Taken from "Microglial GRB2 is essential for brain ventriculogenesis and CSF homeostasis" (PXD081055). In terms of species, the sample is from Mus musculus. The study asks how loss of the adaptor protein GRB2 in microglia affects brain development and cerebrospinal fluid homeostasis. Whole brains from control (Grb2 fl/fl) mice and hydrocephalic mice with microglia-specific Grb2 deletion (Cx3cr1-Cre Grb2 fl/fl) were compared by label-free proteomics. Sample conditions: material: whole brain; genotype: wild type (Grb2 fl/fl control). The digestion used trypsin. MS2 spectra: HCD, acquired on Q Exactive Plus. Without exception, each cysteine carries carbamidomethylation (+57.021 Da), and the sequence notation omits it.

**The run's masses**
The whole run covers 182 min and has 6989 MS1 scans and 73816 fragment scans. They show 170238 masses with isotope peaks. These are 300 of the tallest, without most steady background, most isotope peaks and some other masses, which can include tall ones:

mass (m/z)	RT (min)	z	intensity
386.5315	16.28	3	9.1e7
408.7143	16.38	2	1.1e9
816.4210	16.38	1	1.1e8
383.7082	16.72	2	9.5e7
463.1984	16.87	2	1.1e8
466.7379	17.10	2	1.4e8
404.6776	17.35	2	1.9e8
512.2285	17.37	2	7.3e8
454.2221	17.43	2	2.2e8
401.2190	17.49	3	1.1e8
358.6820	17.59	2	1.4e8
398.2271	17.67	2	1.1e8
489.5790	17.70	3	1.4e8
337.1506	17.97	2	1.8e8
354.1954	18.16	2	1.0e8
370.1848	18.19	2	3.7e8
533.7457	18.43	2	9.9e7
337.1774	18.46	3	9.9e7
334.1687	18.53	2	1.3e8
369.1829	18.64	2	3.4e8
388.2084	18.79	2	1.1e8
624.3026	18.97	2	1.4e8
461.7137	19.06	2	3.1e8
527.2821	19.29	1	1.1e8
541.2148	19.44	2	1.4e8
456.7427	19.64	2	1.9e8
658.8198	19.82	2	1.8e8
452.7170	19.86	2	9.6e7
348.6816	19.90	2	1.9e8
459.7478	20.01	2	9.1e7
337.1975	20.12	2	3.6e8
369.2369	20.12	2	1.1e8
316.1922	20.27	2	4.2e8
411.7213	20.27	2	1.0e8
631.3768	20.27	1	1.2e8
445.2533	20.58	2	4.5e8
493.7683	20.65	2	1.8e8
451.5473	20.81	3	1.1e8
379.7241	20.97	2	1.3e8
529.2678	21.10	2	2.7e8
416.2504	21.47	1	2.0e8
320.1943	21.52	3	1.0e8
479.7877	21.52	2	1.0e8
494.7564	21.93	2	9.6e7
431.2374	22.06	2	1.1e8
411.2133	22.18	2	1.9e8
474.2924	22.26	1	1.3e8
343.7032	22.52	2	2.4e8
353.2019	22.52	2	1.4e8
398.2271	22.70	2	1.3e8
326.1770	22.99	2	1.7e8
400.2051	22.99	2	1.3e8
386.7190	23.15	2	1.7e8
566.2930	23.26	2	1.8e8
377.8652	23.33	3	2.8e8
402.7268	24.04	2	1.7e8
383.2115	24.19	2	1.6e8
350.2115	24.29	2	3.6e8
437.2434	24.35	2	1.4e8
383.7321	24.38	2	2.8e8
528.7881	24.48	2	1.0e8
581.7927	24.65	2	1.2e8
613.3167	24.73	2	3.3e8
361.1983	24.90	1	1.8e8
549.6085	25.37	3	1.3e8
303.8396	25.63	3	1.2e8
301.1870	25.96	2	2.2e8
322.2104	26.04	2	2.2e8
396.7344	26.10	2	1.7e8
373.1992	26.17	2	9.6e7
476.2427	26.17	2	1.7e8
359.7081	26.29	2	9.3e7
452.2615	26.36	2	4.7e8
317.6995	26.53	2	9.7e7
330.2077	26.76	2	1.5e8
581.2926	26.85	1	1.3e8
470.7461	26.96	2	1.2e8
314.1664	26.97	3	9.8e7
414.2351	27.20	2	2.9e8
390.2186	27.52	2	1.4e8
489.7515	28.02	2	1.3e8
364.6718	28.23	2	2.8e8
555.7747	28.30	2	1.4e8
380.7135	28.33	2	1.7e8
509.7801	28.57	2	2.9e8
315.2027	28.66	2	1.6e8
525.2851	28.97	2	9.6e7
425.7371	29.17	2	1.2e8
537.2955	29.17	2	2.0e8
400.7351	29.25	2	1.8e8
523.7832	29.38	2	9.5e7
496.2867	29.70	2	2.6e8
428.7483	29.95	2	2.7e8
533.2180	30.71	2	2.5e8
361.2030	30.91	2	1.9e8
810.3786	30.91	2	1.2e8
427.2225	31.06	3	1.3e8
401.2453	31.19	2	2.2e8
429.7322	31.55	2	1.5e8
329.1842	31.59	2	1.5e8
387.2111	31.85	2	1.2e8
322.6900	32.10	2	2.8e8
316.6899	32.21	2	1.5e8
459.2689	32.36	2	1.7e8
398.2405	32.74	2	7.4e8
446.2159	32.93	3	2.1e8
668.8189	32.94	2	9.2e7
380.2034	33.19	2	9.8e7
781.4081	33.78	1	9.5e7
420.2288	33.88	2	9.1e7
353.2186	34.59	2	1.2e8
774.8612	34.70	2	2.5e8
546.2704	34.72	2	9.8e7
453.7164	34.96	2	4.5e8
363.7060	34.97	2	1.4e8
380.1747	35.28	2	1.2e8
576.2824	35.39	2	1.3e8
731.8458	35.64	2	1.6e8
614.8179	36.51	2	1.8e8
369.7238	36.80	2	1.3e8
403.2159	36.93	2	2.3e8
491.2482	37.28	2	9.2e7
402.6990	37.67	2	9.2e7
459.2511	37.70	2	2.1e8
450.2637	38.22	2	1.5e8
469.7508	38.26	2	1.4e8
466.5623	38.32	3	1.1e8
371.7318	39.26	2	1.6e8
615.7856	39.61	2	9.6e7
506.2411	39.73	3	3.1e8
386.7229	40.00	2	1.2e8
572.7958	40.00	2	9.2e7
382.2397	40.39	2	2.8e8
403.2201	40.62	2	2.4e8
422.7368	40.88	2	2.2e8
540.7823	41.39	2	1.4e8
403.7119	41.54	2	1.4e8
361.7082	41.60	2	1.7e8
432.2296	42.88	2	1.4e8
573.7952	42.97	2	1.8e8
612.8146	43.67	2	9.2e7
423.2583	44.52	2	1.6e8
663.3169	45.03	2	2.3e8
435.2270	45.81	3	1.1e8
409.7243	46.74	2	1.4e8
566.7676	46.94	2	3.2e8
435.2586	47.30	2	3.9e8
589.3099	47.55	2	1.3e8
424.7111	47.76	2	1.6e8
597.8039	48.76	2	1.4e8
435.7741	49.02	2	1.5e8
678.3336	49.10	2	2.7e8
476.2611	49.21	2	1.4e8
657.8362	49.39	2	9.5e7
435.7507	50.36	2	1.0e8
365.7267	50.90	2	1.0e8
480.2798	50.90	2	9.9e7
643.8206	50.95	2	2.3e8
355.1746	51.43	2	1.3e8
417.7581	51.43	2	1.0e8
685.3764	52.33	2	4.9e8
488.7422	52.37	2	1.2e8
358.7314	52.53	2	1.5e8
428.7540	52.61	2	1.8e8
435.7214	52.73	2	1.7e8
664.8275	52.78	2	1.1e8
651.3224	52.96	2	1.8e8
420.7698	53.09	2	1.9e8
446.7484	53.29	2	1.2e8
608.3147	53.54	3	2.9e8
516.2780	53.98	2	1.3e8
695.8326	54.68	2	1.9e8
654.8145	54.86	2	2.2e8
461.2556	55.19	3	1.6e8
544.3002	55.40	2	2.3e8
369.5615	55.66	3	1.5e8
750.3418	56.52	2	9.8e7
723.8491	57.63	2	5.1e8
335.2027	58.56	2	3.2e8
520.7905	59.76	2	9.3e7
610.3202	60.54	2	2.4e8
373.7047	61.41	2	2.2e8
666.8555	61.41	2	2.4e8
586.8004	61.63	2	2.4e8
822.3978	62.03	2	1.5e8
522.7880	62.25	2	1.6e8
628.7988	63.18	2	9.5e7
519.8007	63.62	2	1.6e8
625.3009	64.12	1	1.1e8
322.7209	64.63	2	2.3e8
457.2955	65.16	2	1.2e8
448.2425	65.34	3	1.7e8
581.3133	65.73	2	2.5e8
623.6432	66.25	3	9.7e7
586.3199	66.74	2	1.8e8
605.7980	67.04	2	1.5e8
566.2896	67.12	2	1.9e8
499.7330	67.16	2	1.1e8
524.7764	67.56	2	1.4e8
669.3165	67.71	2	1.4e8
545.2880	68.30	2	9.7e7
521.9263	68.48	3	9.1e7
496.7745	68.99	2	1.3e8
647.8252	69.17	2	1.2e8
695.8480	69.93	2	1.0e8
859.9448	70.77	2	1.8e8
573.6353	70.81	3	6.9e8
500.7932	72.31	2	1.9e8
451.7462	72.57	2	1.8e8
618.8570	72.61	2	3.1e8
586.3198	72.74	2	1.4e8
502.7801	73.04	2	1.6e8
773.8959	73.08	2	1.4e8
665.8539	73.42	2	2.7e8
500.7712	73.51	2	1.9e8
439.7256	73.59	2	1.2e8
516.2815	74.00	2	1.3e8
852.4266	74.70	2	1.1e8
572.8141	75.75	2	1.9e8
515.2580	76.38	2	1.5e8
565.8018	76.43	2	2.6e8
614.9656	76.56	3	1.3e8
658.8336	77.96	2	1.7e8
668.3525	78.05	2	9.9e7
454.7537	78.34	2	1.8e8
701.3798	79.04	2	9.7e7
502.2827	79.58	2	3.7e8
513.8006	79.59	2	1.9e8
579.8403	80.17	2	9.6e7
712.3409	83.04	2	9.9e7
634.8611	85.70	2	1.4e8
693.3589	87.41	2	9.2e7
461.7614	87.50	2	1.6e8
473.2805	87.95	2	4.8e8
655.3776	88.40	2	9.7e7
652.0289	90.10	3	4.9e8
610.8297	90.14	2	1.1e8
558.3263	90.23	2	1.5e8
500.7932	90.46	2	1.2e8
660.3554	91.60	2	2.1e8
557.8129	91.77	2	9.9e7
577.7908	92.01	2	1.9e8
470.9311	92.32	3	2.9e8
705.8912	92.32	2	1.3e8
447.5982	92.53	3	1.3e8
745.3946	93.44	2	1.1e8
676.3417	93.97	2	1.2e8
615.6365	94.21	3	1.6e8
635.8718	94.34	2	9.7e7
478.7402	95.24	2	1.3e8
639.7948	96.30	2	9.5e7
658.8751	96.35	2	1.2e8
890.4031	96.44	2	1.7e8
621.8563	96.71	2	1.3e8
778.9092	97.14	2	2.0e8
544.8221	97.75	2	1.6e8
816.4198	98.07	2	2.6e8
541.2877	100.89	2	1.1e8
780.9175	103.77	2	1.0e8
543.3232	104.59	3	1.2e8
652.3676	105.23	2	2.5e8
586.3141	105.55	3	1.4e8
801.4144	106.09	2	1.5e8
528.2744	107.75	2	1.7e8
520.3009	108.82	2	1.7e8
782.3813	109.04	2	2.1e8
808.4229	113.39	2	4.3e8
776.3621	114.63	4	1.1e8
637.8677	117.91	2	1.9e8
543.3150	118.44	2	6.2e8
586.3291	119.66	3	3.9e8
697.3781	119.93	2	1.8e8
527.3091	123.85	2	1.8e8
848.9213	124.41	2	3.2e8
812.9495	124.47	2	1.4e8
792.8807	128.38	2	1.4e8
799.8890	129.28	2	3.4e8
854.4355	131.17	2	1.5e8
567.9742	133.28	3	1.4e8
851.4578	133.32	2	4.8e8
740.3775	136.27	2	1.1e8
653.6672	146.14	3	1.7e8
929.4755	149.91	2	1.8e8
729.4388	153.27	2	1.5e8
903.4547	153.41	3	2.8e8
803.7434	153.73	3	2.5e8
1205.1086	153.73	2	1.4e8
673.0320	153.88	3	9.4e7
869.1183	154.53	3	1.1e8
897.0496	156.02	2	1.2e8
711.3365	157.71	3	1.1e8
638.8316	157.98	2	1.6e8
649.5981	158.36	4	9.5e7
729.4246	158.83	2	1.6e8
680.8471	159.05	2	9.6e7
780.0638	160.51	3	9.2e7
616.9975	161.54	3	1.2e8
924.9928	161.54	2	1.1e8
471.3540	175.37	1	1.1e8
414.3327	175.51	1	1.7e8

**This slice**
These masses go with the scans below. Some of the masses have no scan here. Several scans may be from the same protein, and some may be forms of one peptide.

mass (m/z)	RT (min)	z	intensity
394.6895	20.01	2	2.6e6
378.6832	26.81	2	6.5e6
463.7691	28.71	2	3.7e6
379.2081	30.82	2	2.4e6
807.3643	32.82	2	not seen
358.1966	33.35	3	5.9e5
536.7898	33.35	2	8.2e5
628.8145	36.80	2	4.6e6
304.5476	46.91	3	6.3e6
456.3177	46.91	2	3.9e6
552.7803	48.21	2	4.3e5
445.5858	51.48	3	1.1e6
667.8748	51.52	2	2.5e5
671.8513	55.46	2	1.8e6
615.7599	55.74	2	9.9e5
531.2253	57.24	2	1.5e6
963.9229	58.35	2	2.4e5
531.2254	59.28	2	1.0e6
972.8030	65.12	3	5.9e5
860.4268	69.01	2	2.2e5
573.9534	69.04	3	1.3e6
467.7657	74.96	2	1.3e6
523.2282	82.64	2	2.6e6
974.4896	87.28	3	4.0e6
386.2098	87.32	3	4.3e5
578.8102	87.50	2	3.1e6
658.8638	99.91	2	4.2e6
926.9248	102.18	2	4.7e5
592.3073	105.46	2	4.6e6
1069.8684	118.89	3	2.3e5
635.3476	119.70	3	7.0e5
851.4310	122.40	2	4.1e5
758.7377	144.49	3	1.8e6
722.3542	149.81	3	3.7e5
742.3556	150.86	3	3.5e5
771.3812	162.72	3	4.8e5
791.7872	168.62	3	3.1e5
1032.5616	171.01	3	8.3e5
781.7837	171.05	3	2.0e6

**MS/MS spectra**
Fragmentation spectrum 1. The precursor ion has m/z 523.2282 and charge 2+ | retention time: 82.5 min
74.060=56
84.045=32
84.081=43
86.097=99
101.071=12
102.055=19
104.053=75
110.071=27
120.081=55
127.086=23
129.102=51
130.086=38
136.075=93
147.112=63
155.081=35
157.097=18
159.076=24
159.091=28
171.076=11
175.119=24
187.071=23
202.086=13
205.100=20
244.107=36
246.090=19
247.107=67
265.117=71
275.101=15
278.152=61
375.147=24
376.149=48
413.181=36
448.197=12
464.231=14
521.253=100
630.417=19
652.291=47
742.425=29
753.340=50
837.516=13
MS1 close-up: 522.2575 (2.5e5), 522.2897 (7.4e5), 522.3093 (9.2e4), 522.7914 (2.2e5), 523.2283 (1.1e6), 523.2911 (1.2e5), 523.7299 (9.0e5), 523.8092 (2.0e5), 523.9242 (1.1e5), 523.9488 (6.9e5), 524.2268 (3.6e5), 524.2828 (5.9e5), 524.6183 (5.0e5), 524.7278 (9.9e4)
Candidate: EYTMGWMK, 0.99
Source protein: NAD-dependent protein deacetylase sirtuin-2 (Sirt2, Q8VDQ8)
Matched peaks: y1 147.112, y2 278.152, y3 464.231, y4 521.253, y5 652.291, y6 753.340, y1-18 129.102, y1-17 130.086, b2-18 275.101, b3-18 376.149, a1 102.055, a2 265.117, int(GW) 244.107, int(MGW) 375.147, imm T 74.060, imm E-18 84.045, imm K-17 84.081, imm M 104.053, imm Y 136.075, imm W 159.091

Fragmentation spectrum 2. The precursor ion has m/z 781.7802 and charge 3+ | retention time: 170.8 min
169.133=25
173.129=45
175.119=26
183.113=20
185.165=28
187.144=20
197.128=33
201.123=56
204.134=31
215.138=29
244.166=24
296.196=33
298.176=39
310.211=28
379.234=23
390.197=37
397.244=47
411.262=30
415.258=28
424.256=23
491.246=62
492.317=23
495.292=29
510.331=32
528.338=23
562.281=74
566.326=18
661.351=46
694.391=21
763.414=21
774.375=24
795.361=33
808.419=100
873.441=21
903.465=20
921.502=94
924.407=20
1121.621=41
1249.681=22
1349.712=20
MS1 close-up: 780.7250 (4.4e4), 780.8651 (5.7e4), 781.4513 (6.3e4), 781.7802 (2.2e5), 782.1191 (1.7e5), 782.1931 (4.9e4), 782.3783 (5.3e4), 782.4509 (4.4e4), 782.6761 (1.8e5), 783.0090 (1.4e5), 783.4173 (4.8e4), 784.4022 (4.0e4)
Candidate: VTLTLPVLNAAQSIIFVATGEGK at M+1, 0.50 / VTLTLPVLN[Deamidated]AAQSIIFVATGEGK, 0.40
Source protein: 6-phosphogluconolactonase (Pgls, Q9CQ60)
Matched peaks, taking the likeliest candidate: y2 204.134, y4 390.197, y5 491.246, y6 562.281, y7 661.351, y8 808.419, y9 921.502, y11 1121.621, y12 1249.681, b2 201.123, b4 415.258, b5 528.338, b2-18 183.113, b3-18 296.196, b4-18 397.244, b5-18 510.331, a2 173.129, int(PV-28) 169.133, int(TL-28) 187.144, int(PV) 197.128, int(TL) 215.138, int(LPV) 310.211, int(TLPV) 411.262, int(PVLN) 424.256, int(PVLNA) 495.292, int(PVLNAA) 566.326

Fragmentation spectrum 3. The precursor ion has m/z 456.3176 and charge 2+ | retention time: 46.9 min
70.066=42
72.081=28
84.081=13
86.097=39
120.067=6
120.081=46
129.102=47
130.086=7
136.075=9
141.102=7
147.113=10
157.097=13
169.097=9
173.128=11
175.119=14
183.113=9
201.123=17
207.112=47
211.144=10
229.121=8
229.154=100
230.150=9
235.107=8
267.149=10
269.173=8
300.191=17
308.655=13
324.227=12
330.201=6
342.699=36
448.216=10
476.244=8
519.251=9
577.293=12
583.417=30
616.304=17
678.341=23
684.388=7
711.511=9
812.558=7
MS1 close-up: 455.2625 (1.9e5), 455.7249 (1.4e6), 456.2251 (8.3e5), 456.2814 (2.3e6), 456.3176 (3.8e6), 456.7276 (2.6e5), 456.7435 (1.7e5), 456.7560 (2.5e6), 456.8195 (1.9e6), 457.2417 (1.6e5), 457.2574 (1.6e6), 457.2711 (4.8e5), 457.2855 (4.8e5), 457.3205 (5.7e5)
Candidate: VTKPLLLK, 0.99
Source protein: Copine-6 (Cpne6, Q9Z140)
Matched peaks: y1 147.113, y5 583.417, y6 711.511, y7 812.558, b2 201.123, y1-18 129.102, y1-17 130.086, b2-18 183.113, a2 173.128, int(PLL) 324.227, imm P 70.066, imm V 72.081, imm K-17 84.081, imm L/I 86.097

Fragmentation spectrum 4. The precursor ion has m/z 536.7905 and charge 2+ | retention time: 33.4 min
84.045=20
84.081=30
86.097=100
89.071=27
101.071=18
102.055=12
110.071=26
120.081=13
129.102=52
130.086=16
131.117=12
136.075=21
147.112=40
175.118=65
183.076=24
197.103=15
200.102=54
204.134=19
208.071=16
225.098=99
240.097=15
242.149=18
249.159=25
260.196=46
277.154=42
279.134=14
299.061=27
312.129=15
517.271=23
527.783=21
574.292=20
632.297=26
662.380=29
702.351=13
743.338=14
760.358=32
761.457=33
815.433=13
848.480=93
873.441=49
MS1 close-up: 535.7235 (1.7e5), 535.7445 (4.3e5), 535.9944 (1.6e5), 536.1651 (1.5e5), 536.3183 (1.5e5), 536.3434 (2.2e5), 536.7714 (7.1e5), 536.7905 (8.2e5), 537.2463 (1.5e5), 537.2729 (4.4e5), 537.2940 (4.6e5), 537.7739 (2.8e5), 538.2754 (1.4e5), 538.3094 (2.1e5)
Candidate: SHSVSSSILR, 0.90
Source protein: Serine/threonine-protein phosphatase 6 regulatory subunit 2 (Ppp6r2, Q8R3Q2)
Matched peaks: y1 175.118, y6 662.380, y8 848.480, b2 225.098, b3 312.129, a2 197.103, prec-18^2+ 527.783, imm L/I 86.097, imm H 110.071
Probably mixed in: AQLQDLNDR [z=2] - b2 200.102, y4 517.271, y5 632.297, y6 760.358, y7 873.441

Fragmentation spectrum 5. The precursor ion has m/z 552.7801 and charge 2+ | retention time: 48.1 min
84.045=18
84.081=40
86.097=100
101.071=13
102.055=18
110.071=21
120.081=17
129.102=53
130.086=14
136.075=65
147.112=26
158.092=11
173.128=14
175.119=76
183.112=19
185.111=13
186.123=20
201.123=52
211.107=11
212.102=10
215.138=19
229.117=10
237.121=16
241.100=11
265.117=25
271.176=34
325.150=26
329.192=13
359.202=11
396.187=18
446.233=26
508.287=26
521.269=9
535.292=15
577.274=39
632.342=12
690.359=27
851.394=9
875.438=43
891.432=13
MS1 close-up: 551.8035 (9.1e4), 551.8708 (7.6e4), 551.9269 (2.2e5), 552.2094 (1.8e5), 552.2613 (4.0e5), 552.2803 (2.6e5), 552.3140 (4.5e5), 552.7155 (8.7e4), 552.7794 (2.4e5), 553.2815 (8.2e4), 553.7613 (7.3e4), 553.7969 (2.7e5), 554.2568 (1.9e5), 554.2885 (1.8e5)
Candidate: EVGGALMSPSR at M+1, 0.99
Source protein: C2 calcium-dependent domain-containing protein 4C (C2cd4c, Q5HZI2)
Matched peaks: y1 175.119, y3 359.202, y4 446.233, y5 577.274, y6 690.359, y9 875.438, b2 229.117, y1-17 158.092, b2-18 211.107, b4-18 325.150, b5-18 396.187, a1 102.055, a2 201.123, imm E-18 84.045, imm L/I 86.097

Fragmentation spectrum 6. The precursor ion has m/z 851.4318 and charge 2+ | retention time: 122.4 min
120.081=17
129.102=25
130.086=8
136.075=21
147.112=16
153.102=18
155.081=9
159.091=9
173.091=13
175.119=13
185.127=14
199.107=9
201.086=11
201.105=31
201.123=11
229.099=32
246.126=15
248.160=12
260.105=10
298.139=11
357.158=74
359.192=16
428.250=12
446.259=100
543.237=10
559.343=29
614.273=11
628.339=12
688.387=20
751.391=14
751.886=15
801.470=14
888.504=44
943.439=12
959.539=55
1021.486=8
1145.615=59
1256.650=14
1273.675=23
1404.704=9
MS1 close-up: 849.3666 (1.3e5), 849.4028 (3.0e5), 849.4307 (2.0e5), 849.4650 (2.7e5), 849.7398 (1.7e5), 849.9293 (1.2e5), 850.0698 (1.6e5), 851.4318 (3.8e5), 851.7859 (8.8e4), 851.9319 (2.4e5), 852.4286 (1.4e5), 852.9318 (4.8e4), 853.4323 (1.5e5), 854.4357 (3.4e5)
Candidate: AEPMQWASLELPTTK, 0.99
Source protein: Cysteine and histidine-rich domain-containing protein 1 (Chordc1, Q9D1P4)
Matched peaks: y1 147.112, y2 248.160, y4 446.259, y5 559.343, y6 688.387, y7 801.470, y8 888.504, y9 959.539, y10 1145.615, y11 1273.675, y12 1404.704, y13^2+ 751.391, b2 201.086, b3 298.139, y1-18 129.102, y1-17 130.086, y4-18 428.250, y11-17 1256.650, y11-18^2+ 628.339, a2 173.091, int(PT) 199.107, int(PM-28) 201.105, int(SL) 201.123, int(PM) 229.099, int(MQ) 260.105, int(PMQ) 357.158, int(PMQW) 543.237, int(PMQWA) 614.273, imm W 159.091

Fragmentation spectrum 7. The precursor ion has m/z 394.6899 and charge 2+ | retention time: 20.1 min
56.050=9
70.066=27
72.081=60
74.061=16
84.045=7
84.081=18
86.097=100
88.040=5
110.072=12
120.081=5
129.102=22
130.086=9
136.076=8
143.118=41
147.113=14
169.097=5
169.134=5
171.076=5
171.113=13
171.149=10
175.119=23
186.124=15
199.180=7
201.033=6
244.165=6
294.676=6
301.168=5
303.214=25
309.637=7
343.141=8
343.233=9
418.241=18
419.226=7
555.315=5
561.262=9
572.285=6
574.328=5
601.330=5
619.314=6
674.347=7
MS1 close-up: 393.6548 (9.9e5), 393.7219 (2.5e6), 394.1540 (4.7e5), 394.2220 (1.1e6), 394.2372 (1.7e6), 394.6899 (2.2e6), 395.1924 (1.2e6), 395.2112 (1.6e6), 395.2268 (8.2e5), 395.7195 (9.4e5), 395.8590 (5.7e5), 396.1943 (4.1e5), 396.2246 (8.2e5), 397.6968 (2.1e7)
Candidate: GLPADCR, 0.50 / anything else, 0.50
Source protein: Serine/threonine-protein phosphatase 6 regulatory subunit 2 (Ppp6r2, Q8R3Q2), if the peptide is right
Matched peaks: y1 175.119, y5^2+ 309.637, b2 171.113, a2 143.118, imm P 70.066, imm L/I 86.097, imm D 88.040

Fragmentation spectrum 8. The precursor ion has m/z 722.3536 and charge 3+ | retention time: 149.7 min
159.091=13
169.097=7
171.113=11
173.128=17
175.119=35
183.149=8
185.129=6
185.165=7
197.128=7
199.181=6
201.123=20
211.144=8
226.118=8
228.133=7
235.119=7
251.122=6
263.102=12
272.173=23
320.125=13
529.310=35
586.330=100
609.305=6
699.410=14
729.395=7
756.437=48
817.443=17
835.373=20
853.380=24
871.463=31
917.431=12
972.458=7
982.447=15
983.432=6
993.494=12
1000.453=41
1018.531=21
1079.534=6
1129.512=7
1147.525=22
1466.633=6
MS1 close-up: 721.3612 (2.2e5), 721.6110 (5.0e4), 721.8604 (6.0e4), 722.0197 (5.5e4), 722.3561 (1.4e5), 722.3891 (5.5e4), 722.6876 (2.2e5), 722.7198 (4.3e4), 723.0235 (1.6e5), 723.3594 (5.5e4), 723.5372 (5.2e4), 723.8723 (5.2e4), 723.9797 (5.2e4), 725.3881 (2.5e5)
Candidate: HPIFNEDFFFDGLGPASVR, 0.99
Source protein: C2 calcium-dependent domain-containing protein 4C (C2cd4c, Q5HZI2)
Matched peaks: y1 175.119, y5 529.310, y6 586.330, y7 699.410, y8 756.437, y9 871.463, y10 1018.531, b2 235.119, b7 853.380, b8 1000.453, b9 1147.525, b12 1466.633, b7-18 835.373, b8-18 982.447, b8-17 983.432, b9-18 1129.512, a8 972.458, int(PA) 169.097, int(GL) 171.113, int(PI-28) 183.149, int(PI) 211.144, int(GPA) 226.118, int(GLG) 228.133, int(DF) 263.102, int(FDG) 320.125

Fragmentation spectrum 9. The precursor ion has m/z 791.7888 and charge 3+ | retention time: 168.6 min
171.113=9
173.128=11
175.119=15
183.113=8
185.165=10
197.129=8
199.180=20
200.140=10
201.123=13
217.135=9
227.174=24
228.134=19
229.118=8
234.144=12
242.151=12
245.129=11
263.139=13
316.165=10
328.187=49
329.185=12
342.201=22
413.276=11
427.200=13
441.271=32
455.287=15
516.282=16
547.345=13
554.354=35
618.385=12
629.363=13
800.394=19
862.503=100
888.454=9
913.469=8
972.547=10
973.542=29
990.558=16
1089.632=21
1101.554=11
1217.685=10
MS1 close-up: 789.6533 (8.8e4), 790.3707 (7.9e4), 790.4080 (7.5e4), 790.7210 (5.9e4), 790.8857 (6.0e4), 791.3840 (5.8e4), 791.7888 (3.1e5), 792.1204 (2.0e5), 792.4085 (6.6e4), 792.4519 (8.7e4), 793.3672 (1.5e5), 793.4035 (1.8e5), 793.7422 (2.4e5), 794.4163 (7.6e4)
Candidate: VDLLIIMGTSLQVQPFASLISK, 0.90
Source protein: NAD-dependent protein deacetylase sirtuin-2 (Sirt2, Q8VDQ8)
Matched peaks: y2 234.144, y5 547.345, y6 618.385, y8 862.503, y9 990.558, y10 1089.632, y11 1217.685, b3 328.187, b4 441.271, b5 554.354, y9-18 972.547, y9-17 973.542, a4 413.276, int(SL-28) 173.128, int(SL-18) 183.113, int(LL-28) 199.180, int(QV-28) 200.140, int(SL) 201.123, int(IM-28) 217.135, int(LL) 227.174, int(QV) 228.134, int(DL) 229.118, int(LQ) 242.151, int(IM) 245.129, int(PFA) 316.165, int(DLL) 342.201, int(DLLI) 455.287, int(PFASL) 516.282, int(PFASLI) 629.363

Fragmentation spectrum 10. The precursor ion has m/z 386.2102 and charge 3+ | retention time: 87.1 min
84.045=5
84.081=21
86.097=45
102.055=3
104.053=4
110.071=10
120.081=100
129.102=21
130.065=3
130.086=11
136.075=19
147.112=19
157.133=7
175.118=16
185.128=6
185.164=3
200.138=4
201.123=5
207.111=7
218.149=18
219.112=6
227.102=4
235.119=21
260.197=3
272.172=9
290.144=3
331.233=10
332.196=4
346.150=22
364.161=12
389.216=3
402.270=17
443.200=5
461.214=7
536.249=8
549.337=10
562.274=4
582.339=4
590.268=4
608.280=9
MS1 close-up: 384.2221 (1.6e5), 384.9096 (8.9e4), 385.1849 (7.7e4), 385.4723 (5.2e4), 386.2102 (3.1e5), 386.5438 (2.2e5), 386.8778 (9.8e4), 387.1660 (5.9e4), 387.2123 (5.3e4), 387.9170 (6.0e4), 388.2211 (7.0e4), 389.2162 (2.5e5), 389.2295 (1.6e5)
Candidate: HPEPFFALAK, 0.99
Source protein: NAD-dependent protein deacetylase sirtuin-2 (Sirt2, Q8VDQ8)
Matched peaks: y1 147.112, y2 218.149, y3 331.233, y4 402.270, y5 549.337, b2 235.119, b3 364.161, b4 461.214, b5 608.280, y1-18 129.102, y1-17 130.086, y2-18 200.138, y2-17 201.123, b3-18 346.150, b4-18 443.200, b5-18 590.268, int(AL-28) 157.133, int(AL) 185.128, int(FA) 219.112, int(PE) 227.102, int(FAL) 332.196, imm E-18 84.045, imm K-17 84.081, imm L/I 86.097, imm E 102.055, imm H 110.071, imm F 120.081

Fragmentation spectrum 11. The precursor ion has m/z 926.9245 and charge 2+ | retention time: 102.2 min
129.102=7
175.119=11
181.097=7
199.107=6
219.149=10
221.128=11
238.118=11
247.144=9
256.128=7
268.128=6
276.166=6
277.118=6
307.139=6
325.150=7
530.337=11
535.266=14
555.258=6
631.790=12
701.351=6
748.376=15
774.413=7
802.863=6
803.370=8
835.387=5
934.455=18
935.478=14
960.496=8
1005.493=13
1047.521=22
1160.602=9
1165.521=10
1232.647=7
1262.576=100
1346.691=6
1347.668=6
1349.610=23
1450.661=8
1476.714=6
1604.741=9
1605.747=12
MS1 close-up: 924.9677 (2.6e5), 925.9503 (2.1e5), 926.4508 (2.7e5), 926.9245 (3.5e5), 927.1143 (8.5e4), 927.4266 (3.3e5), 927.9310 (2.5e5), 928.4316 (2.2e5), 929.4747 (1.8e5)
Candidate: TFGPTSPCAWNVCVTR, 0.99
Source protein: Serine/threonine-protein phosphatase 6 regulatory subunit 2 (Ppp6r2, Q8R3Q2)
Matched peaks: y1 175.119, y2 276.166, y4 535.266, y6 748.376, y7 934.455, y8 1005.493, y9 1165.521, y10 1262.576, y10^2+ 631.790, y11 1349.610, y12 1450.661, y14 1604.741, y14^2+ 802.863, a2 221.128, int(PT-18) 181.097, int(PT) 199.107, int(GPT-18) 238.118, int(GPT) 256.128, y14^2+ isotope 803.370, y14 isotope 1605.747

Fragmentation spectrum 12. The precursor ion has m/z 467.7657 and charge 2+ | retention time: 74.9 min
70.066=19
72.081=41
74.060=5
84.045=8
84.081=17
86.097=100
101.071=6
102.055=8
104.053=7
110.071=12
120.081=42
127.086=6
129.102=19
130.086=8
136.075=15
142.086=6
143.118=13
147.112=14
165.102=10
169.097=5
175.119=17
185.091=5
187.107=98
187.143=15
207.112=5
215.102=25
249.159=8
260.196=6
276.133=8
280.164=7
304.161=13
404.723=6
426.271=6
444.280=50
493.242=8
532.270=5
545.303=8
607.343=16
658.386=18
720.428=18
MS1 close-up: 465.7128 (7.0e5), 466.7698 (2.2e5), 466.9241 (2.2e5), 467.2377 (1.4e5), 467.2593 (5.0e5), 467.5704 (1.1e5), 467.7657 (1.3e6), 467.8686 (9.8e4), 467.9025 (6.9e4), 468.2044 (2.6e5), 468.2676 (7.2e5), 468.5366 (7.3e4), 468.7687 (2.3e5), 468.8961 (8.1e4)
Candidate: DVLYPSLK, 0.99
Source protein: Peroxisomal biogenesis factor 19 (Pex19, Q8VCI5)
Matched peaks: y1 147.112, y2 260.196, y4 444.280, y5 607.343, y6 720.428, b2 215.102, y1-18 129.102, y1-17 130.086, y4-18 426.271, a2 187.107, int(PS) 185.091, imm P 70.066, imm V 72.081, imm K-17 84.081, imm L/I 86.097, imm Y 136.075

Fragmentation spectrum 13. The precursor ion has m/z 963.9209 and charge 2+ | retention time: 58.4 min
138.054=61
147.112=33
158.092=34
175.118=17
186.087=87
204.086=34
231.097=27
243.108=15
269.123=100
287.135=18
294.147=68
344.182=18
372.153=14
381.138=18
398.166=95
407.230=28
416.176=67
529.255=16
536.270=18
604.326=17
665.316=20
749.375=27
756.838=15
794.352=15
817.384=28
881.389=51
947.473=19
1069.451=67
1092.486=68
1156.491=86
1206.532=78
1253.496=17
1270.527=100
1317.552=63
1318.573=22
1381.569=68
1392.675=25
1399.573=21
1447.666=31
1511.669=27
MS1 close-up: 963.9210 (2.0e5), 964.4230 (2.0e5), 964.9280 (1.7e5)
Candidate: NATELQNSGMSEEELM[Oxidation]K, 0.99
Source protein: Peroxisomal biogenesis factor 19 (Pex19, Q8VCI5)
Matched peaks: y1 147.112, y2 294.147, y3 407.230, y4 536.270, y5 665.316, y6 794.352, y7 881.389, y9 1069.451, y10 1156.491, y11 1270.527, y13 1511.669, b2 186.087, b3 287.135, b4 416.176, b5 529.255, y10-64 1092.486, y11-64 1206.532, y11-17 1253.496, y12-17 1381.569, y13-64 1447.666, b3-18 269.123, b4-18 398.166, a2 158.092, int(TE) 231.097, int(QN) 243.108, int(TEL) 344.182

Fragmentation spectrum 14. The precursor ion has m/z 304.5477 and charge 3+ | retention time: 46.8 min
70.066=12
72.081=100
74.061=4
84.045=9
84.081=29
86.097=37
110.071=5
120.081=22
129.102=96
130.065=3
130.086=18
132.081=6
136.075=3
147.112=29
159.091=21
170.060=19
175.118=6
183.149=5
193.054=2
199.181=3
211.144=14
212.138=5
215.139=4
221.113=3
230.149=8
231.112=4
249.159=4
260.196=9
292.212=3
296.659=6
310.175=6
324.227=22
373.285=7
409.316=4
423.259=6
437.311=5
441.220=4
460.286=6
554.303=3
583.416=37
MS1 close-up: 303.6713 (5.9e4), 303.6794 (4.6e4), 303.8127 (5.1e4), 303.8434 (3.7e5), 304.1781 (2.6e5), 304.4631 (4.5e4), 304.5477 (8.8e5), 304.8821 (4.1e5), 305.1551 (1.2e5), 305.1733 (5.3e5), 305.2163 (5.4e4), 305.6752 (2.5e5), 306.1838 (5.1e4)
Candidate: VTKPLLLK, 0.99
Source protein: Copine-6 (Cpne6, Q9Z140)
Matched peaks: y1 147.112, y1^2+ 74.061, y2 260.196, y5 583.416, y5^2+ 292.212, y1-18 129.102, y1-17 130.086, int(PL-28) 183.149, int(PL) 211.144, int(TK-18) 212.138, int(TK) 230.149, int(PLL) 324.227, int(PLLL) 437.311, imm P 70.066, imm V 72.081, imm K-17 84.081, imm L/I 86.097

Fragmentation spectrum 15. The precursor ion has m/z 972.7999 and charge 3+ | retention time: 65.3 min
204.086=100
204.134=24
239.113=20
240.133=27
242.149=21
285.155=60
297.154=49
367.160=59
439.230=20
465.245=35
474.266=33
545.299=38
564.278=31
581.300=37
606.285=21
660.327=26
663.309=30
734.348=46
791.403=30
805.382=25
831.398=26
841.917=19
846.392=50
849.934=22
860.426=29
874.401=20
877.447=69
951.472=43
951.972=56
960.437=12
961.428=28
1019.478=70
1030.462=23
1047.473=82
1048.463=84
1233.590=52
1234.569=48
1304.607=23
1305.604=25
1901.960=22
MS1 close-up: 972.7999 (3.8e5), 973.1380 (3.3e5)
Candidate: GNLQPAPAQPPGDPAAQASVSNGEDAGGGVGK at M+2, 0.40 / GNLQPAPAQPPGDPAAQASVSN[Deamidated]GEDAGGGVGK at M+1, 0.40 / anything else, 0.20
Source protein: Ubiquitin domain-containing protein UBFD1 (Ubfd1, Q78JW9)
Matched peaks, taking the likeliest candidate: y2 204.134, y6 474.266, y7 545.299, y8 660.327, y10 846.392, y11 960.437, y12 1047.473, y15 1304.607, y23^2+ 1019.478, b3 285.155, b6 581.300, b9 877.447, b6-17 564.278, b9-17 860.426, int(APA) 240.133, int(LQ) 242.149, int(QPA) 297.154, int(PPGD) 367.160, int(PAAQA) 439.230, int(PAPAQ) 465.245, y15 isotope 1305.604

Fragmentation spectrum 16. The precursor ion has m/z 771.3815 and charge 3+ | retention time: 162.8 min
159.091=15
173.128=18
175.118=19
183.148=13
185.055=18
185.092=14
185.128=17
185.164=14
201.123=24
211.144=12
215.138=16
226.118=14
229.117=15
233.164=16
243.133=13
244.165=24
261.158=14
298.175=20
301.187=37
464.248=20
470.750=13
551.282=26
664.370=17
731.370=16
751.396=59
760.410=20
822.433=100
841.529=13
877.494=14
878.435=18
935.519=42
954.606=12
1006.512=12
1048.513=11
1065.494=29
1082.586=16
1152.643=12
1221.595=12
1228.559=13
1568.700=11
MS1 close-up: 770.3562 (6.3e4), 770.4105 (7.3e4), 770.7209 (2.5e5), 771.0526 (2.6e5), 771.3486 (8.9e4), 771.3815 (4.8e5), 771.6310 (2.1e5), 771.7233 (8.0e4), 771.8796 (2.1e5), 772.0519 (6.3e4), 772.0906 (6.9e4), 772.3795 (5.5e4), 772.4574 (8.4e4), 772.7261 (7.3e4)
Candidate: IASFFGN[Deamidated]NVDYFIASLSYGPK at M+1, 0.30 / IASFFGNN[Deamidated]VDYFIASLSYGPK at M+1, 0.30 / IASFFGNNVDYFIASLSYGPK at M+2, 0.25
Source protein: Protein phosphatase 1 regulatory subunit 21 (Ppp1r21, Q3TDD9)
Matched peaks, taking the likeliest candidate: y2 244.165, y3 301.187, y4 464.248, y5 551.282, y6 664.370, y7 751.396, y8 822.433, y9 935.519, y10 1082.586, b2 185.128, int(SL-28) 173.128, int(SL) 201.123, int(FI-28) 233.164, int(FI) 261.158

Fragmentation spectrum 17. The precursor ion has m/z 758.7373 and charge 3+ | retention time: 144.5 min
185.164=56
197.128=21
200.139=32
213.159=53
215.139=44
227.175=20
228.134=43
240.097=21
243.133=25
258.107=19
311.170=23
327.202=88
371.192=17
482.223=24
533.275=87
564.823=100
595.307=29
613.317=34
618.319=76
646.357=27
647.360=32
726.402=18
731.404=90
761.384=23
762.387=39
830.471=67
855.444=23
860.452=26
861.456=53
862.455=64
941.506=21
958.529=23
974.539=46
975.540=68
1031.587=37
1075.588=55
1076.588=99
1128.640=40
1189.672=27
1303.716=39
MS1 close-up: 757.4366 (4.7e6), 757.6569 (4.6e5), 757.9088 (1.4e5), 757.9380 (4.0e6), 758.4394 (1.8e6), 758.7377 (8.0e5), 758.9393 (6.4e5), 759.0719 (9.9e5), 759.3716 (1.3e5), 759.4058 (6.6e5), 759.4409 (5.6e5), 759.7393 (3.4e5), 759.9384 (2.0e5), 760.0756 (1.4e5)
Candidate: EIEQLIELANYQVLSQQQK, 0.90
Source protein: Sodium/calcium exchanger 1 (Slc8a1, P70414)
Matched peaks: y5 618.319, y6 731.404, y7 830.471, y8 958.529, b2 243.133, b5 613.317, b6 726.402, b7 855.444, y8-17 941.506, b4-18 482.223, b5-18 595.307, a2 215.139, int(IEQ) 371.192

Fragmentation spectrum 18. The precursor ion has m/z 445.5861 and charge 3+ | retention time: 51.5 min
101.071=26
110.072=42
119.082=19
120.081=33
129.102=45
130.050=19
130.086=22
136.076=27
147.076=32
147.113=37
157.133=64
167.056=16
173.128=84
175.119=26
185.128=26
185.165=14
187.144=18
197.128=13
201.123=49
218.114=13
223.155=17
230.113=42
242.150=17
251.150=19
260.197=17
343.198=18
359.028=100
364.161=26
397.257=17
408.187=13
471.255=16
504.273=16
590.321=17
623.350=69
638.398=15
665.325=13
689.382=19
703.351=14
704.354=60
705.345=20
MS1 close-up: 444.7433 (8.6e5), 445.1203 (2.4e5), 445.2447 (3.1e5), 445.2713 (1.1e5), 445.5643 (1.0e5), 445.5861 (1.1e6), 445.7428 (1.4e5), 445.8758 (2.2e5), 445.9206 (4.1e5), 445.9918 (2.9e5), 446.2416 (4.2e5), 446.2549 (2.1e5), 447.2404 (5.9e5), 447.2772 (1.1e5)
Candidate: TQIQQLPEHIK, 0.99
Source protein: Small ribosomal subunit protein uS10m (Mrps10, Q80ZK0)
Matched peaks: y1 147.113, y2 260.197, y3 397.257, y5 623.350, b2 230.113, b3 343.198, b4 471.255, y1-18 129.102, y1-17 130.086, int(PEH) 364.161, imm Q 101.071, imm H 110.072

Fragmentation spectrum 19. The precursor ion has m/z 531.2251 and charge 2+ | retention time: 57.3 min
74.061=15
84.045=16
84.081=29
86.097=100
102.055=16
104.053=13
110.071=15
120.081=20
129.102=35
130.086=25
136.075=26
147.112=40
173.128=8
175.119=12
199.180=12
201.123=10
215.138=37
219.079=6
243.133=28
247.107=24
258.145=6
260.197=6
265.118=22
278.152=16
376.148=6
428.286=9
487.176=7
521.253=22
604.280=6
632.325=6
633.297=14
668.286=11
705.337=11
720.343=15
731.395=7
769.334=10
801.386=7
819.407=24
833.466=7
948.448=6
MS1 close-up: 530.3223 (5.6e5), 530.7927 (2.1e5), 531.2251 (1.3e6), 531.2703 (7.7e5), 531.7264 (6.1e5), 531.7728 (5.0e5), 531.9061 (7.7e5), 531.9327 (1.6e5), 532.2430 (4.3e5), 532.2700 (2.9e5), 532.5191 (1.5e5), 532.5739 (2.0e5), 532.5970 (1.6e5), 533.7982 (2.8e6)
Against scan 1, this peptide measures about 15.99 Da heavier. Recurring here: that scan's y1, y2 and y4. Moved by the same mass: scan 1's y5 to 668.286, y6 to 769.334.
Candidate: EYTM[Oxidation]GWMK, 0.99
Source protein: NAD-dependent protein deacetylase sirtuin-2 (Sirt2, Q8VDQ8)
Matched peaks: y1 147.112, y2 278.152, y4 521.253, y5 668.286, y6 769.334, y1-18 129.102, y1-17 130.086, y6-64 705.337, b3-18 376.148, a1 102.055, a2 265.118, imm T 74.061, imm E-18 84.045, imm K-17 84.081, imm M 104.053, imm Y 136.075

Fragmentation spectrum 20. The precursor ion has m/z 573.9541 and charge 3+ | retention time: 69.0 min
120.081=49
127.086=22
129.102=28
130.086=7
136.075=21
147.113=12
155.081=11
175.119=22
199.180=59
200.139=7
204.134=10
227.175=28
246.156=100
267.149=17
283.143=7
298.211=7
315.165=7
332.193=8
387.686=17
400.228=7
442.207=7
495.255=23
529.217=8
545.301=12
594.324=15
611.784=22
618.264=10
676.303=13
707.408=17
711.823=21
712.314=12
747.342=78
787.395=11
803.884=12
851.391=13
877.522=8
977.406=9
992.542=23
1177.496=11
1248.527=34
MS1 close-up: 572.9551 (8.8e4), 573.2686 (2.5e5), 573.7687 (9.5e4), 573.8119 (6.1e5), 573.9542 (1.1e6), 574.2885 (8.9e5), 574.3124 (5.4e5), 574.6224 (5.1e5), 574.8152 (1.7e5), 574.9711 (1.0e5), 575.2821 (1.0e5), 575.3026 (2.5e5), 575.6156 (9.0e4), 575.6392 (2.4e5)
Candidate: LLAAEGLYDRPCDAR, 0.99
Source protein: C2 calcium-dependent domain-containing protein 4C (C2cd4c, Q5HZI2)
Matched peaks: y1 175.119, y2 246.156, y5 618.264, y6^2+ 387.686, y10^2+ 611.784, y11^2+ 676.303, y12^2+ 711.823, y13^2+ 747.342, y14^2+ 803.884, b2 227.175, b3 298.211, a2 199.180, int(DRPC) 529.217, imm Y 136.075

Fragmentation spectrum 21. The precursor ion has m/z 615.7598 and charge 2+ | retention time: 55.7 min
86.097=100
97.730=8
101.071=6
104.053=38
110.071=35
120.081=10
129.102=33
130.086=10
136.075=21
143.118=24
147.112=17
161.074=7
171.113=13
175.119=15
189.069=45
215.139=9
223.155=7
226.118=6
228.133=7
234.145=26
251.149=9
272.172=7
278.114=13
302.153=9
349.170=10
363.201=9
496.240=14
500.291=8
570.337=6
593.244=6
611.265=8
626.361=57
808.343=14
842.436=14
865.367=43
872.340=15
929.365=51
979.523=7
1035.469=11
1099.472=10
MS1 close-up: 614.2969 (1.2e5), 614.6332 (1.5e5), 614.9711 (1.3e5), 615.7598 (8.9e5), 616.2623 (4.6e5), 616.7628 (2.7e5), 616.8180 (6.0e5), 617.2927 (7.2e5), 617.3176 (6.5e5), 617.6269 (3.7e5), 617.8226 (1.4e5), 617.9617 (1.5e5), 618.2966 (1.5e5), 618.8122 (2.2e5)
Candidate: MGLGGGM[Oxidation]DFDSK, 0.99
Source protein: NAD-dependent protein deacetylase sirtuin-2 (Sirt2, Q8VDQ8)
Matched peaks: y1 147.112, y2 234.145, y3 349.170, y4 496.240, y5 611.265, y8 872.340, y9 929.365, y11 1099.472, b2 189.069, b3 302.153, y1-18 129.102, y1-17 130.086, y8-64 808.343, y9-64 865.367, y11-64 1035.469, a2 161.074, int(GL-28) 143.118, int(GL) 171.113, int(GLG) 228.133, imm L/I 86.097, imm M 104.053, imm F 120.081

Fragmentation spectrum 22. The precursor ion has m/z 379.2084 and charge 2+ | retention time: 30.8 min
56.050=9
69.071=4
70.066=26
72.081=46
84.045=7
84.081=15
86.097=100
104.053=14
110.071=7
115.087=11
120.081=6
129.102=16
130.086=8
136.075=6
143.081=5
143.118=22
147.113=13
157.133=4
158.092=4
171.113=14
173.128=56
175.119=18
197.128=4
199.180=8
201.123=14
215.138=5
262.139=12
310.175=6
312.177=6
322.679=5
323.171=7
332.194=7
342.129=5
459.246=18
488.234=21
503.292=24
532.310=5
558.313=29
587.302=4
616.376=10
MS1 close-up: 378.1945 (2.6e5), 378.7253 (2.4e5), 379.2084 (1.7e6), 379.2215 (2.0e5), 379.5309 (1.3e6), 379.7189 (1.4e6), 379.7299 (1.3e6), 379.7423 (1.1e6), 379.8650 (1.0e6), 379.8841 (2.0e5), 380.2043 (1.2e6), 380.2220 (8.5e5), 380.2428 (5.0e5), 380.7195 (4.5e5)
Candidate: GLVPEDK, 0.95
Source protein: Ubiquitin domain-containing protein UBFD1 (Ubfd1, Q78JW9)
Matched peaks: y1 147.113, y2 262.139, y4 488.234, y5 587.302, b2 171.113, y1-18 129.102, y1-17 130.086, a2 143.118, int(VP) 197.128, int(PED) 342.129, imm P 70.066, imm V 72.081, imm E-18 84.045, imm K-17 84.081, imm L/I 86.097

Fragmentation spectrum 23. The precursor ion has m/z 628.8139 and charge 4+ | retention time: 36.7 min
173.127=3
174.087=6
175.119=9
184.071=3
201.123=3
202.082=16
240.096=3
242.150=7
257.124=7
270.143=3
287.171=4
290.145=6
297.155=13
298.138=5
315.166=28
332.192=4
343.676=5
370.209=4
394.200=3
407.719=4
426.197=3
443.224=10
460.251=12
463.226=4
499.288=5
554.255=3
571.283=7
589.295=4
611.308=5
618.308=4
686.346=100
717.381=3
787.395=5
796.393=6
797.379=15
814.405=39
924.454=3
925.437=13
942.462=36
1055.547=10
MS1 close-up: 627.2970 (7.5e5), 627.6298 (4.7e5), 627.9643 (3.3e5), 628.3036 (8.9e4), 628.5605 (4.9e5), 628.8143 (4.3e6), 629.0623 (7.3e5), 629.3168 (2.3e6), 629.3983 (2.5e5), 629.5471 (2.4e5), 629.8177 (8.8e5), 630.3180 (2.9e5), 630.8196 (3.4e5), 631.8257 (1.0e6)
Candidate: no confident match

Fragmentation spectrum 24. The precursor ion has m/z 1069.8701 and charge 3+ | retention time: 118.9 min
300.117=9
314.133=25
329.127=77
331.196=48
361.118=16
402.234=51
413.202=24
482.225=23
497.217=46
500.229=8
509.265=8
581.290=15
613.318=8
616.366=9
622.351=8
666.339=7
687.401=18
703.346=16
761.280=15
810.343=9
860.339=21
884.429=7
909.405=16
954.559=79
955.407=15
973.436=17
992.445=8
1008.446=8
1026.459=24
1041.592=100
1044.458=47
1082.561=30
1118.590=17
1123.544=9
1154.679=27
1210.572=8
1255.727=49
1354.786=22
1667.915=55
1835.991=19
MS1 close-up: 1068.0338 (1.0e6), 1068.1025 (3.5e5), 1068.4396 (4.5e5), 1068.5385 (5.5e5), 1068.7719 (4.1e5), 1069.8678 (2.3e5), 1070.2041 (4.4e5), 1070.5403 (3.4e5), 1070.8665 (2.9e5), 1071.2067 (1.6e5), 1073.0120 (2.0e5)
Candidate: AECPDSTVLAPACPAPSEVTISPAVATIAPSK, 0.99
Source protein: Serine/threonine-protein phosphatase 6 regulatory subunit 2 (Ppp6r2, Q8R3Q2)
Matched peaks: y3 331.196, y4 402.234, y6 616.366, y7 687.401, y10 954.559, y11 1041.592, y12 1154.679, y13 1255.727, y14 1354.786, y17 1667.915, y19 1835.991, y22^2+ 1082.561, b3 361.118, b7 761.280, b8 860.339, b9 973.436, b10 1044.458, b9-18 955.407, b10-18 1026.459, int(PDS) 300.117, int(PSE) 314.133, int(PAC) 329.127, int(PSEV) 413.202, int(PAPSE) 482.225, int(PACPA) 497.217, int(PAPSEV) 581.290, int(PDSTVL) 613.318

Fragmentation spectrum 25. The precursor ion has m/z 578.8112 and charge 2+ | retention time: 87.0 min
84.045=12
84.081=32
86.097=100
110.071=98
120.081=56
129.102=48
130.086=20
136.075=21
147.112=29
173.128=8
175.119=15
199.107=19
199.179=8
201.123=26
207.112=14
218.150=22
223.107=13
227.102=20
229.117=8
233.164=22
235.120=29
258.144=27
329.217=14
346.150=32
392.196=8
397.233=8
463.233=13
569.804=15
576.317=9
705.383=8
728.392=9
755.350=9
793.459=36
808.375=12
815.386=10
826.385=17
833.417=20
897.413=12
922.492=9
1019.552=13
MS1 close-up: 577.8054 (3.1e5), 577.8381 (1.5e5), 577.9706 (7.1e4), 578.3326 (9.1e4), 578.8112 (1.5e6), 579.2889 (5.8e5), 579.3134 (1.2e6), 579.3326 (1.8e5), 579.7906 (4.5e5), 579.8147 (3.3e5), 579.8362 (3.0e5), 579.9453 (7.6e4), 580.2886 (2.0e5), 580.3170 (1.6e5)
The same neutral mass as scan 10, in a different charge state and at about the same time. Shared peaks include that scan's b2, y1 and y2.
Candidate: HPEPFFALAK, 0.99
Source protein: NAD-dependent protein deacetylase sirtuin-2 (Sirt2, Q8VDQ8)
Matched peaks: y1 147.112, y2 218.150, y7 793.459, y7^2+ 397.233, y9 1019.552, b2 235.120, b6 755.350, b7 826.385, y1-18 129.102, y1-17 130.086, y2-17 201.123, b3-18 346.150, b7-18 808.375, prec-18^2+ 569.804, int(PE-28) 199.107, int(PE) 227.102, int(PFF) 392.196, int(PFFA) 463.233, int(PFFAL) 576.317, imm E-18 84.045, imm K-17 84.081, imm L/I 86.097, imm H 110.071, imm F 120.081

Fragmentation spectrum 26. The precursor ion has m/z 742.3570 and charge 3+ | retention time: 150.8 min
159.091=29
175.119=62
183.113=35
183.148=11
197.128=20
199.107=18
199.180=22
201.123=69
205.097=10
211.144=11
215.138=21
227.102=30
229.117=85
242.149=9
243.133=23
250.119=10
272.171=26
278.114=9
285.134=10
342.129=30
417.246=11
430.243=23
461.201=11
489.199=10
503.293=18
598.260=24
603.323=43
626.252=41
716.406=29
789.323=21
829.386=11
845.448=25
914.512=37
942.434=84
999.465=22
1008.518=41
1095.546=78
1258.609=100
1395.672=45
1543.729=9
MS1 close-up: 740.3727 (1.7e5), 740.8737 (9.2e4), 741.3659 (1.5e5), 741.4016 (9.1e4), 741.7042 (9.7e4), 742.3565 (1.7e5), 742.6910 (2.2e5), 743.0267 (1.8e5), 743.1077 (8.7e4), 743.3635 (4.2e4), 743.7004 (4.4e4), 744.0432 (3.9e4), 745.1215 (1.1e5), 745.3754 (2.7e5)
Candidate: LDLPEDFHYSYELWLER, 0.99
Source protein: Striatin-interacting proteins 2 (Strip2, Q8C9H6)
Matched peaks: y1 175.119, y3 417.246, y4 603.323, y5 716.406, y6 845.448, y7 1008.518, y8 1095.546, y9 1258.609, y10 1395.672, y12^2+ 829.386, y14^2+ 942.434, b2 229.117, a2 201.123, int(LP-28) 183.148, int(PE-28) 199.107, int(LP) 211.144, int(EL-28) 215.138, int(PE) 227.102, int(EL) 243.133, int(FH) 285.134, int(PED) 342.129, int(PEDF) 489.199, int(PEDFH) 626.252, int(PEDFHY) 789.323, imm W 159.091

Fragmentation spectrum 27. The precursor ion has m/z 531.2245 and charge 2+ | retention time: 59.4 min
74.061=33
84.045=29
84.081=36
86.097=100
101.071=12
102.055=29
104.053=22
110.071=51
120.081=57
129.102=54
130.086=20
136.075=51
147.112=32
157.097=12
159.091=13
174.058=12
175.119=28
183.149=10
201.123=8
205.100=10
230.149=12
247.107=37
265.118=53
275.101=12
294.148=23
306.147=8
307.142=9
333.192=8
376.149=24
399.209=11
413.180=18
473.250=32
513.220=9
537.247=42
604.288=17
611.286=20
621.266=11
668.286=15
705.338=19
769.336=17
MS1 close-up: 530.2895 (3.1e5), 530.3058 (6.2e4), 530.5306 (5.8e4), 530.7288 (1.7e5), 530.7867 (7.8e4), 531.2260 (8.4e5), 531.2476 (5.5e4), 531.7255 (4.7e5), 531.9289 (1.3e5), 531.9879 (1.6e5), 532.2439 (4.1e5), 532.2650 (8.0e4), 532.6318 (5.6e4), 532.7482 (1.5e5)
The same precursor as scan 19, but 2 min later. A modification may sit on another residue here, which would move the fragments between the two sites. Shared peaks include scan 19's y1, y5 and y6.
Candidate: EYTMGWM[Oxidation]K, 0.99
Source protein: NAD-dependent protein deacetylase sirtuin-2 (Sirt2, Q8VDQ8)
Matched peaks: y1 147.112, y2 294.148, y4 537.247, y5 668.286, y6 769.336, y1-18 129.102, y1-17 130.086, y2-64 230.149, y4-64 473.250, y5-64 604.288, y6-64 705.338, b2-18 275.101, b3-18 376.149, a1 102.055, a2 265.118, imm T 74.061, imm E-18 84.045, imm K-17 84.081, imm M 104.053, imm Y 136.075, imm W 159.091

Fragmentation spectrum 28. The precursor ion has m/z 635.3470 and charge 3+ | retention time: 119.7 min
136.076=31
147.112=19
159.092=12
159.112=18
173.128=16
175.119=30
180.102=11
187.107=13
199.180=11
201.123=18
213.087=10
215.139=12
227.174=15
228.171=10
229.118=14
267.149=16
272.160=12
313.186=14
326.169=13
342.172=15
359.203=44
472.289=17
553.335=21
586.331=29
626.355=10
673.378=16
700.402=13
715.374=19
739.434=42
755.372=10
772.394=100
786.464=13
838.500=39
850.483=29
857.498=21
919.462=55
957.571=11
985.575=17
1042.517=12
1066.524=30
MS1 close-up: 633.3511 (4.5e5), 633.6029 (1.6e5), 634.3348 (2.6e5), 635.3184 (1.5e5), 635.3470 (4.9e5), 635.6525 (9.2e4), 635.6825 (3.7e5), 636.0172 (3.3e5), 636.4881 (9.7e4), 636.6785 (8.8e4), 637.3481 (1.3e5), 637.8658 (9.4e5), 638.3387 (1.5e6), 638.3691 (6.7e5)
Candidate: SVVKPDIVFFGENLPSR, 0.99
Source protein: NAD-dependent protein deacetylase sirtuin-2 (Sirt2, Q8VDQ8)
Matched peaks: y1 175.119, y3 359.203, y4 472.289, y5 586.331, y6 715.374, y7 772.394, y8 919.462, y9 1066.524, b2 187.107, b6 626.355, b7 739.434, b8 838.500, b9 985.575, y3-17 342.172, y7-17 755.372, a2 159.112, a9 957.571, int(DI-28) 201.123, int(PD) 213.087, int(VK) 228.171, int(DI) 229.118, int(PDI) 326.169

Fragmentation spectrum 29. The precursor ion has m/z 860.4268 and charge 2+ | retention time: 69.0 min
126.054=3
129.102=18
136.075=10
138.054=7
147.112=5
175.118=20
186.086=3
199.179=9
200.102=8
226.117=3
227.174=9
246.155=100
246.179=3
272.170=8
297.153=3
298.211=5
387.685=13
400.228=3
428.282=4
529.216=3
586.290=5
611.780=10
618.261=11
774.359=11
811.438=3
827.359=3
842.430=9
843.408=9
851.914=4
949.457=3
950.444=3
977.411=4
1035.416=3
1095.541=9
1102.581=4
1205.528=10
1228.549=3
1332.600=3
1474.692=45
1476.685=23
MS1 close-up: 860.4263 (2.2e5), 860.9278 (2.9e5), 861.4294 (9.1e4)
Same neutral mass as scan 20, at another charge and at about the same time. Shared peaks include that scan's b2, b3, y1, y2, y5 and y10^2+.
Candidate: LLAAEGLYDRPCDAR, 0.99
Source protein: C2 calcium-dependent domain-containing protein 4C (C2cd4c, Q5HZI2)
Matched peaks: y1 175.118, y2 246.155, y5 618.261, y6 774.359, y10^2+ 611.780, b2 227.174, b3 298.211, b10 1102.581, b13 1474.692, y8-17 1035.416, y10-17 1205.528, a2 199.179, prec-17^2+ 851.914, int(DRPC) 529.216, imm Y 136.075

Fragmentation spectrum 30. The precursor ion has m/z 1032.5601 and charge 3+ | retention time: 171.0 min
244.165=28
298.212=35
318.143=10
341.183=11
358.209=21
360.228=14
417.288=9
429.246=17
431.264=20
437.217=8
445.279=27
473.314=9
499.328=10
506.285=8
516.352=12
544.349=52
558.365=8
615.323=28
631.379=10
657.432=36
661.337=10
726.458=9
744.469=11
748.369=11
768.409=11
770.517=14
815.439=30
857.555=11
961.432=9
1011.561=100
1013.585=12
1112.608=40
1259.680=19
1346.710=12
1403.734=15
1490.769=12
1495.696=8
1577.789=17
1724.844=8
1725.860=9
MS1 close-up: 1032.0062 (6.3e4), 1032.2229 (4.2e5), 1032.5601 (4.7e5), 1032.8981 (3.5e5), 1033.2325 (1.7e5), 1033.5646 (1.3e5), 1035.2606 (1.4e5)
Candidate: ALLFVILSPVGPYFSSGSFTPVSLWANPK at M+1, 0.99
Source protein: Branched-chain-amino-acid aminotransferase, cytosolic (Bcat1, P24288)
Matched peaks: y2 244.165, y3 358.209, y4 429.246, y5 615.323, y7 815.439, y9 1011.561, y9^2+ 506.285, y10 1112.608, y11 1259.680, y12 1346.710, y13 1403.734, y14 1490.769, y15 1577.789, b3 298.212, b4 445.279, b5 544.349, b6 657.432, b7 770.517, b8 857.555, y3-17 341.183, a4 417.288, a5 516.352, int(GPY) 318.143, int(LFV) 360.228, int(LLFV) 473.314, int(PVGPYF) 661.337

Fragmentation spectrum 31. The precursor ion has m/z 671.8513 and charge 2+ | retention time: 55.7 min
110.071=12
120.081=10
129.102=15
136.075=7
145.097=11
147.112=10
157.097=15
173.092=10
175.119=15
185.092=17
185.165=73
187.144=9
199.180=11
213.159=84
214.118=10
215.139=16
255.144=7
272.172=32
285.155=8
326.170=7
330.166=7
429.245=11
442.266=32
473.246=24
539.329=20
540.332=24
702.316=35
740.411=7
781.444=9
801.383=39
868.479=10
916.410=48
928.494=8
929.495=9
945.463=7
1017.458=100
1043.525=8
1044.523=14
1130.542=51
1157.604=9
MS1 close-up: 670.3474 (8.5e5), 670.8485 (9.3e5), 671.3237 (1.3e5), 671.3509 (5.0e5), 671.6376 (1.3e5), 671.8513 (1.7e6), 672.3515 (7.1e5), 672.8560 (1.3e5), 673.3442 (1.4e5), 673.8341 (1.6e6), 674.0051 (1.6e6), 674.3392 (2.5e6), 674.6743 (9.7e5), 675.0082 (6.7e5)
Candidate: VLITDVNDNSPR, 0.99
Source protein: Protocadherin 7 (Pcdh7, A0A0A6YY83)
Matched peaks: y1 175.119, y2 272.172, y4 473.246, y6 702.316, y7 801.383, y8 916.410, y9 1017.458, y10 1130.542, b2 213.159, y2-17 255.144, a2 185.165, int(SP-28) 157.097, int(SP) 185.092, int(IT-28) 187.144, int(VN) 214.118, int(IT) 215.139, int(ITD) 330.166

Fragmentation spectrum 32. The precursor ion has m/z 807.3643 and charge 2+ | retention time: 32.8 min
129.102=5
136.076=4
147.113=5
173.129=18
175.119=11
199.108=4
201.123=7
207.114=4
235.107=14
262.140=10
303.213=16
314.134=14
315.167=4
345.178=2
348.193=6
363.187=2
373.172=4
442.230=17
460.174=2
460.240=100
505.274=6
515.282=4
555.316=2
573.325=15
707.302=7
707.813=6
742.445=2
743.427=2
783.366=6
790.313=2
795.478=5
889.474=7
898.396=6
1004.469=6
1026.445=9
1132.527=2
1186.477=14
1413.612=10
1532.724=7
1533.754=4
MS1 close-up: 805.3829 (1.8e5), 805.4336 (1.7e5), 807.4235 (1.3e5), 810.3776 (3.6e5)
Candidate: TVGGICQDYDSDKR, 0.99
Source protein: Copine-6 (Cpne6, Q9Z140)
Matched peaks: y1 175.119, y2 303.213, y4 505.274, y6 783.366, y7 898.396, y8 1026.445, y9 1186.477, y12 1413.612, y12^2+ 707.302, b2 201.123, b4 315.167, a2 173.129, imm Y 136.076

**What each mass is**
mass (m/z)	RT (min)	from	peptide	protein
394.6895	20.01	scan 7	GLPADCR (uncertain)	Ppp6r2, if the peptide is right
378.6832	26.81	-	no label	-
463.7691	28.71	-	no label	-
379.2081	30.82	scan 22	GLVPEDK	Ubfd1
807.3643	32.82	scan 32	TVGGICQDYDSDKR	Cpne6
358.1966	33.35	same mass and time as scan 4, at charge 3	SHSVSSSILR	Ppp6r2
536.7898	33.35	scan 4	SHSVSSSILR	Ppp6r2
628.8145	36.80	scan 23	no label	-
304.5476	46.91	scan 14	VTKPLLLK	Cpne6
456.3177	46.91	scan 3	VTKPLLLK	Cpne6
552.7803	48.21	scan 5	EVGGALMSPSR at M+1	C2cd4c
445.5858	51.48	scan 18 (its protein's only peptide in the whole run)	TQIQQLPEHIK	Mrps10 (rests on one peptide)
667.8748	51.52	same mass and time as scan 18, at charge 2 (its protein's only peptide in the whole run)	TQIQQLPEHIK	Mrps10 (rests on one peptide)
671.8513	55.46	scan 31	VLITDVNDNSPR	Pcdh7
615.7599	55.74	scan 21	MGLGGGM[Oxidation]DFDSK	Sirt2
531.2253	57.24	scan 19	EYTM[Oxidation]GWMK	Sirt2
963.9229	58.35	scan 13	NATELQNSGMSEEELM[Oxidation]K	Pex19
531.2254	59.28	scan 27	EYTMGWM[Oxidation]K	Sirt2
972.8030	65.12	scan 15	GNLQPAPAQPPGDPAAQASVSNGEDAGGGVGK at M+2 (uncertain)	Ubfd1
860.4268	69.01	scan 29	LLAAEGLYDRPCDAR	C2cd4c
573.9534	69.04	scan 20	LLAAEGLYDRPCDAR	C2cd4c
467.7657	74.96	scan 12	DVLYPSLK	Pex19
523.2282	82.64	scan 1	EYTMGWMK	Sirt2
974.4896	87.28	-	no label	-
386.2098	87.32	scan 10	HPEPFFALAK	Sirt2
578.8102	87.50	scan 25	HPEPFFALAK	Sirt2
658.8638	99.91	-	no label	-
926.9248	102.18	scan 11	TFGPTSPCAWNVCVTR	Ppp6r2
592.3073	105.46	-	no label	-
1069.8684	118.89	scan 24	AECPDSTVLAPACPAPSEVTISPAVATIAPSK	Ppp6r2
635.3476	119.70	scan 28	SVVKPDIVFFGENLPSR	Sirt2
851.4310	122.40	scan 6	AEPMQWASLELPTTK	Chordc1
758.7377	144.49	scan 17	EIEQLIELANYQVLSQQQK	Slc8a1
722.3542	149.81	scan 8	HPIFNEDFFFDGLGPASVR	C2cd4c
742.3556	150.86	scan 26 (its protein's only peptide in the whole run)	LDLPEDFHYSYELWLER	Strip2 (rests on one peptide)
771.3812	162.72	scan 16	IASFFGN[Deamidated]NVDYFIASLSYGPK at M+1 (uncertain)	Ppp1r21
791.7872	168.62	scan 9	VDLLIIMGTSLQVQPFASLISK	Sirt2
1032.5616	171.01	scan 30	ALLFVILSPVGPYFSSGSFTPVSLWANPK at M+1	Bcat1
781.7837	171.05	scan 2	VTLTLPVLNAAQSIIFVATGEGK at M+1 (modification uncertain)	Pgls

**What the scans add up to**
- Scans 1, 9, 10, 19, 21, 25, 27 and 28: 5 peptides of NAD-dependent protein deacetylase sirtuin-2 (Sirt2, Q8VDQ8). These scans cover residues 127-136, 203-210, 226-242, 254-275 and 301-312 of its 389 residues.
- Scans 3, 14 and 32: 2 peptides of Copine-6 (Cpne6, Q9Z140). These scans cover residues 123-130 and 343-356 of its 557 residues.
- Scans 4, 11 and 24: 3 peptides of Serine/threonine-protein phosphatase 6 regulatory subunit 2 (Ppp6r2, Q8R3Q2). These scans cover residues 297-306, 766-781 and 833-864 of its 923 residues. Scan 7 may belong here too.
- Scans 5, 8, 20 and 29: 3 peptides of C2 calcium-dependent domain-containing protein 4C (C2cd4c, Q5HZI2). These scans cover residues 196-206, 324-338 and 366-384 of its 419 residues.
- Scans 12 and 13: 2 peptides of Peroxisomal biogenesis factor 19 (Pex19, Q8VCI5). These scans cover residues 139-155 and 186-193 of its 299 residues.
- Scans 15 and 22: 2 peptides of Ubiquitin domain-containing protein UBFD1 (Ubfd1, Q78JW9). These scans cover residues 111-142 and 190-196 of its 368 residues.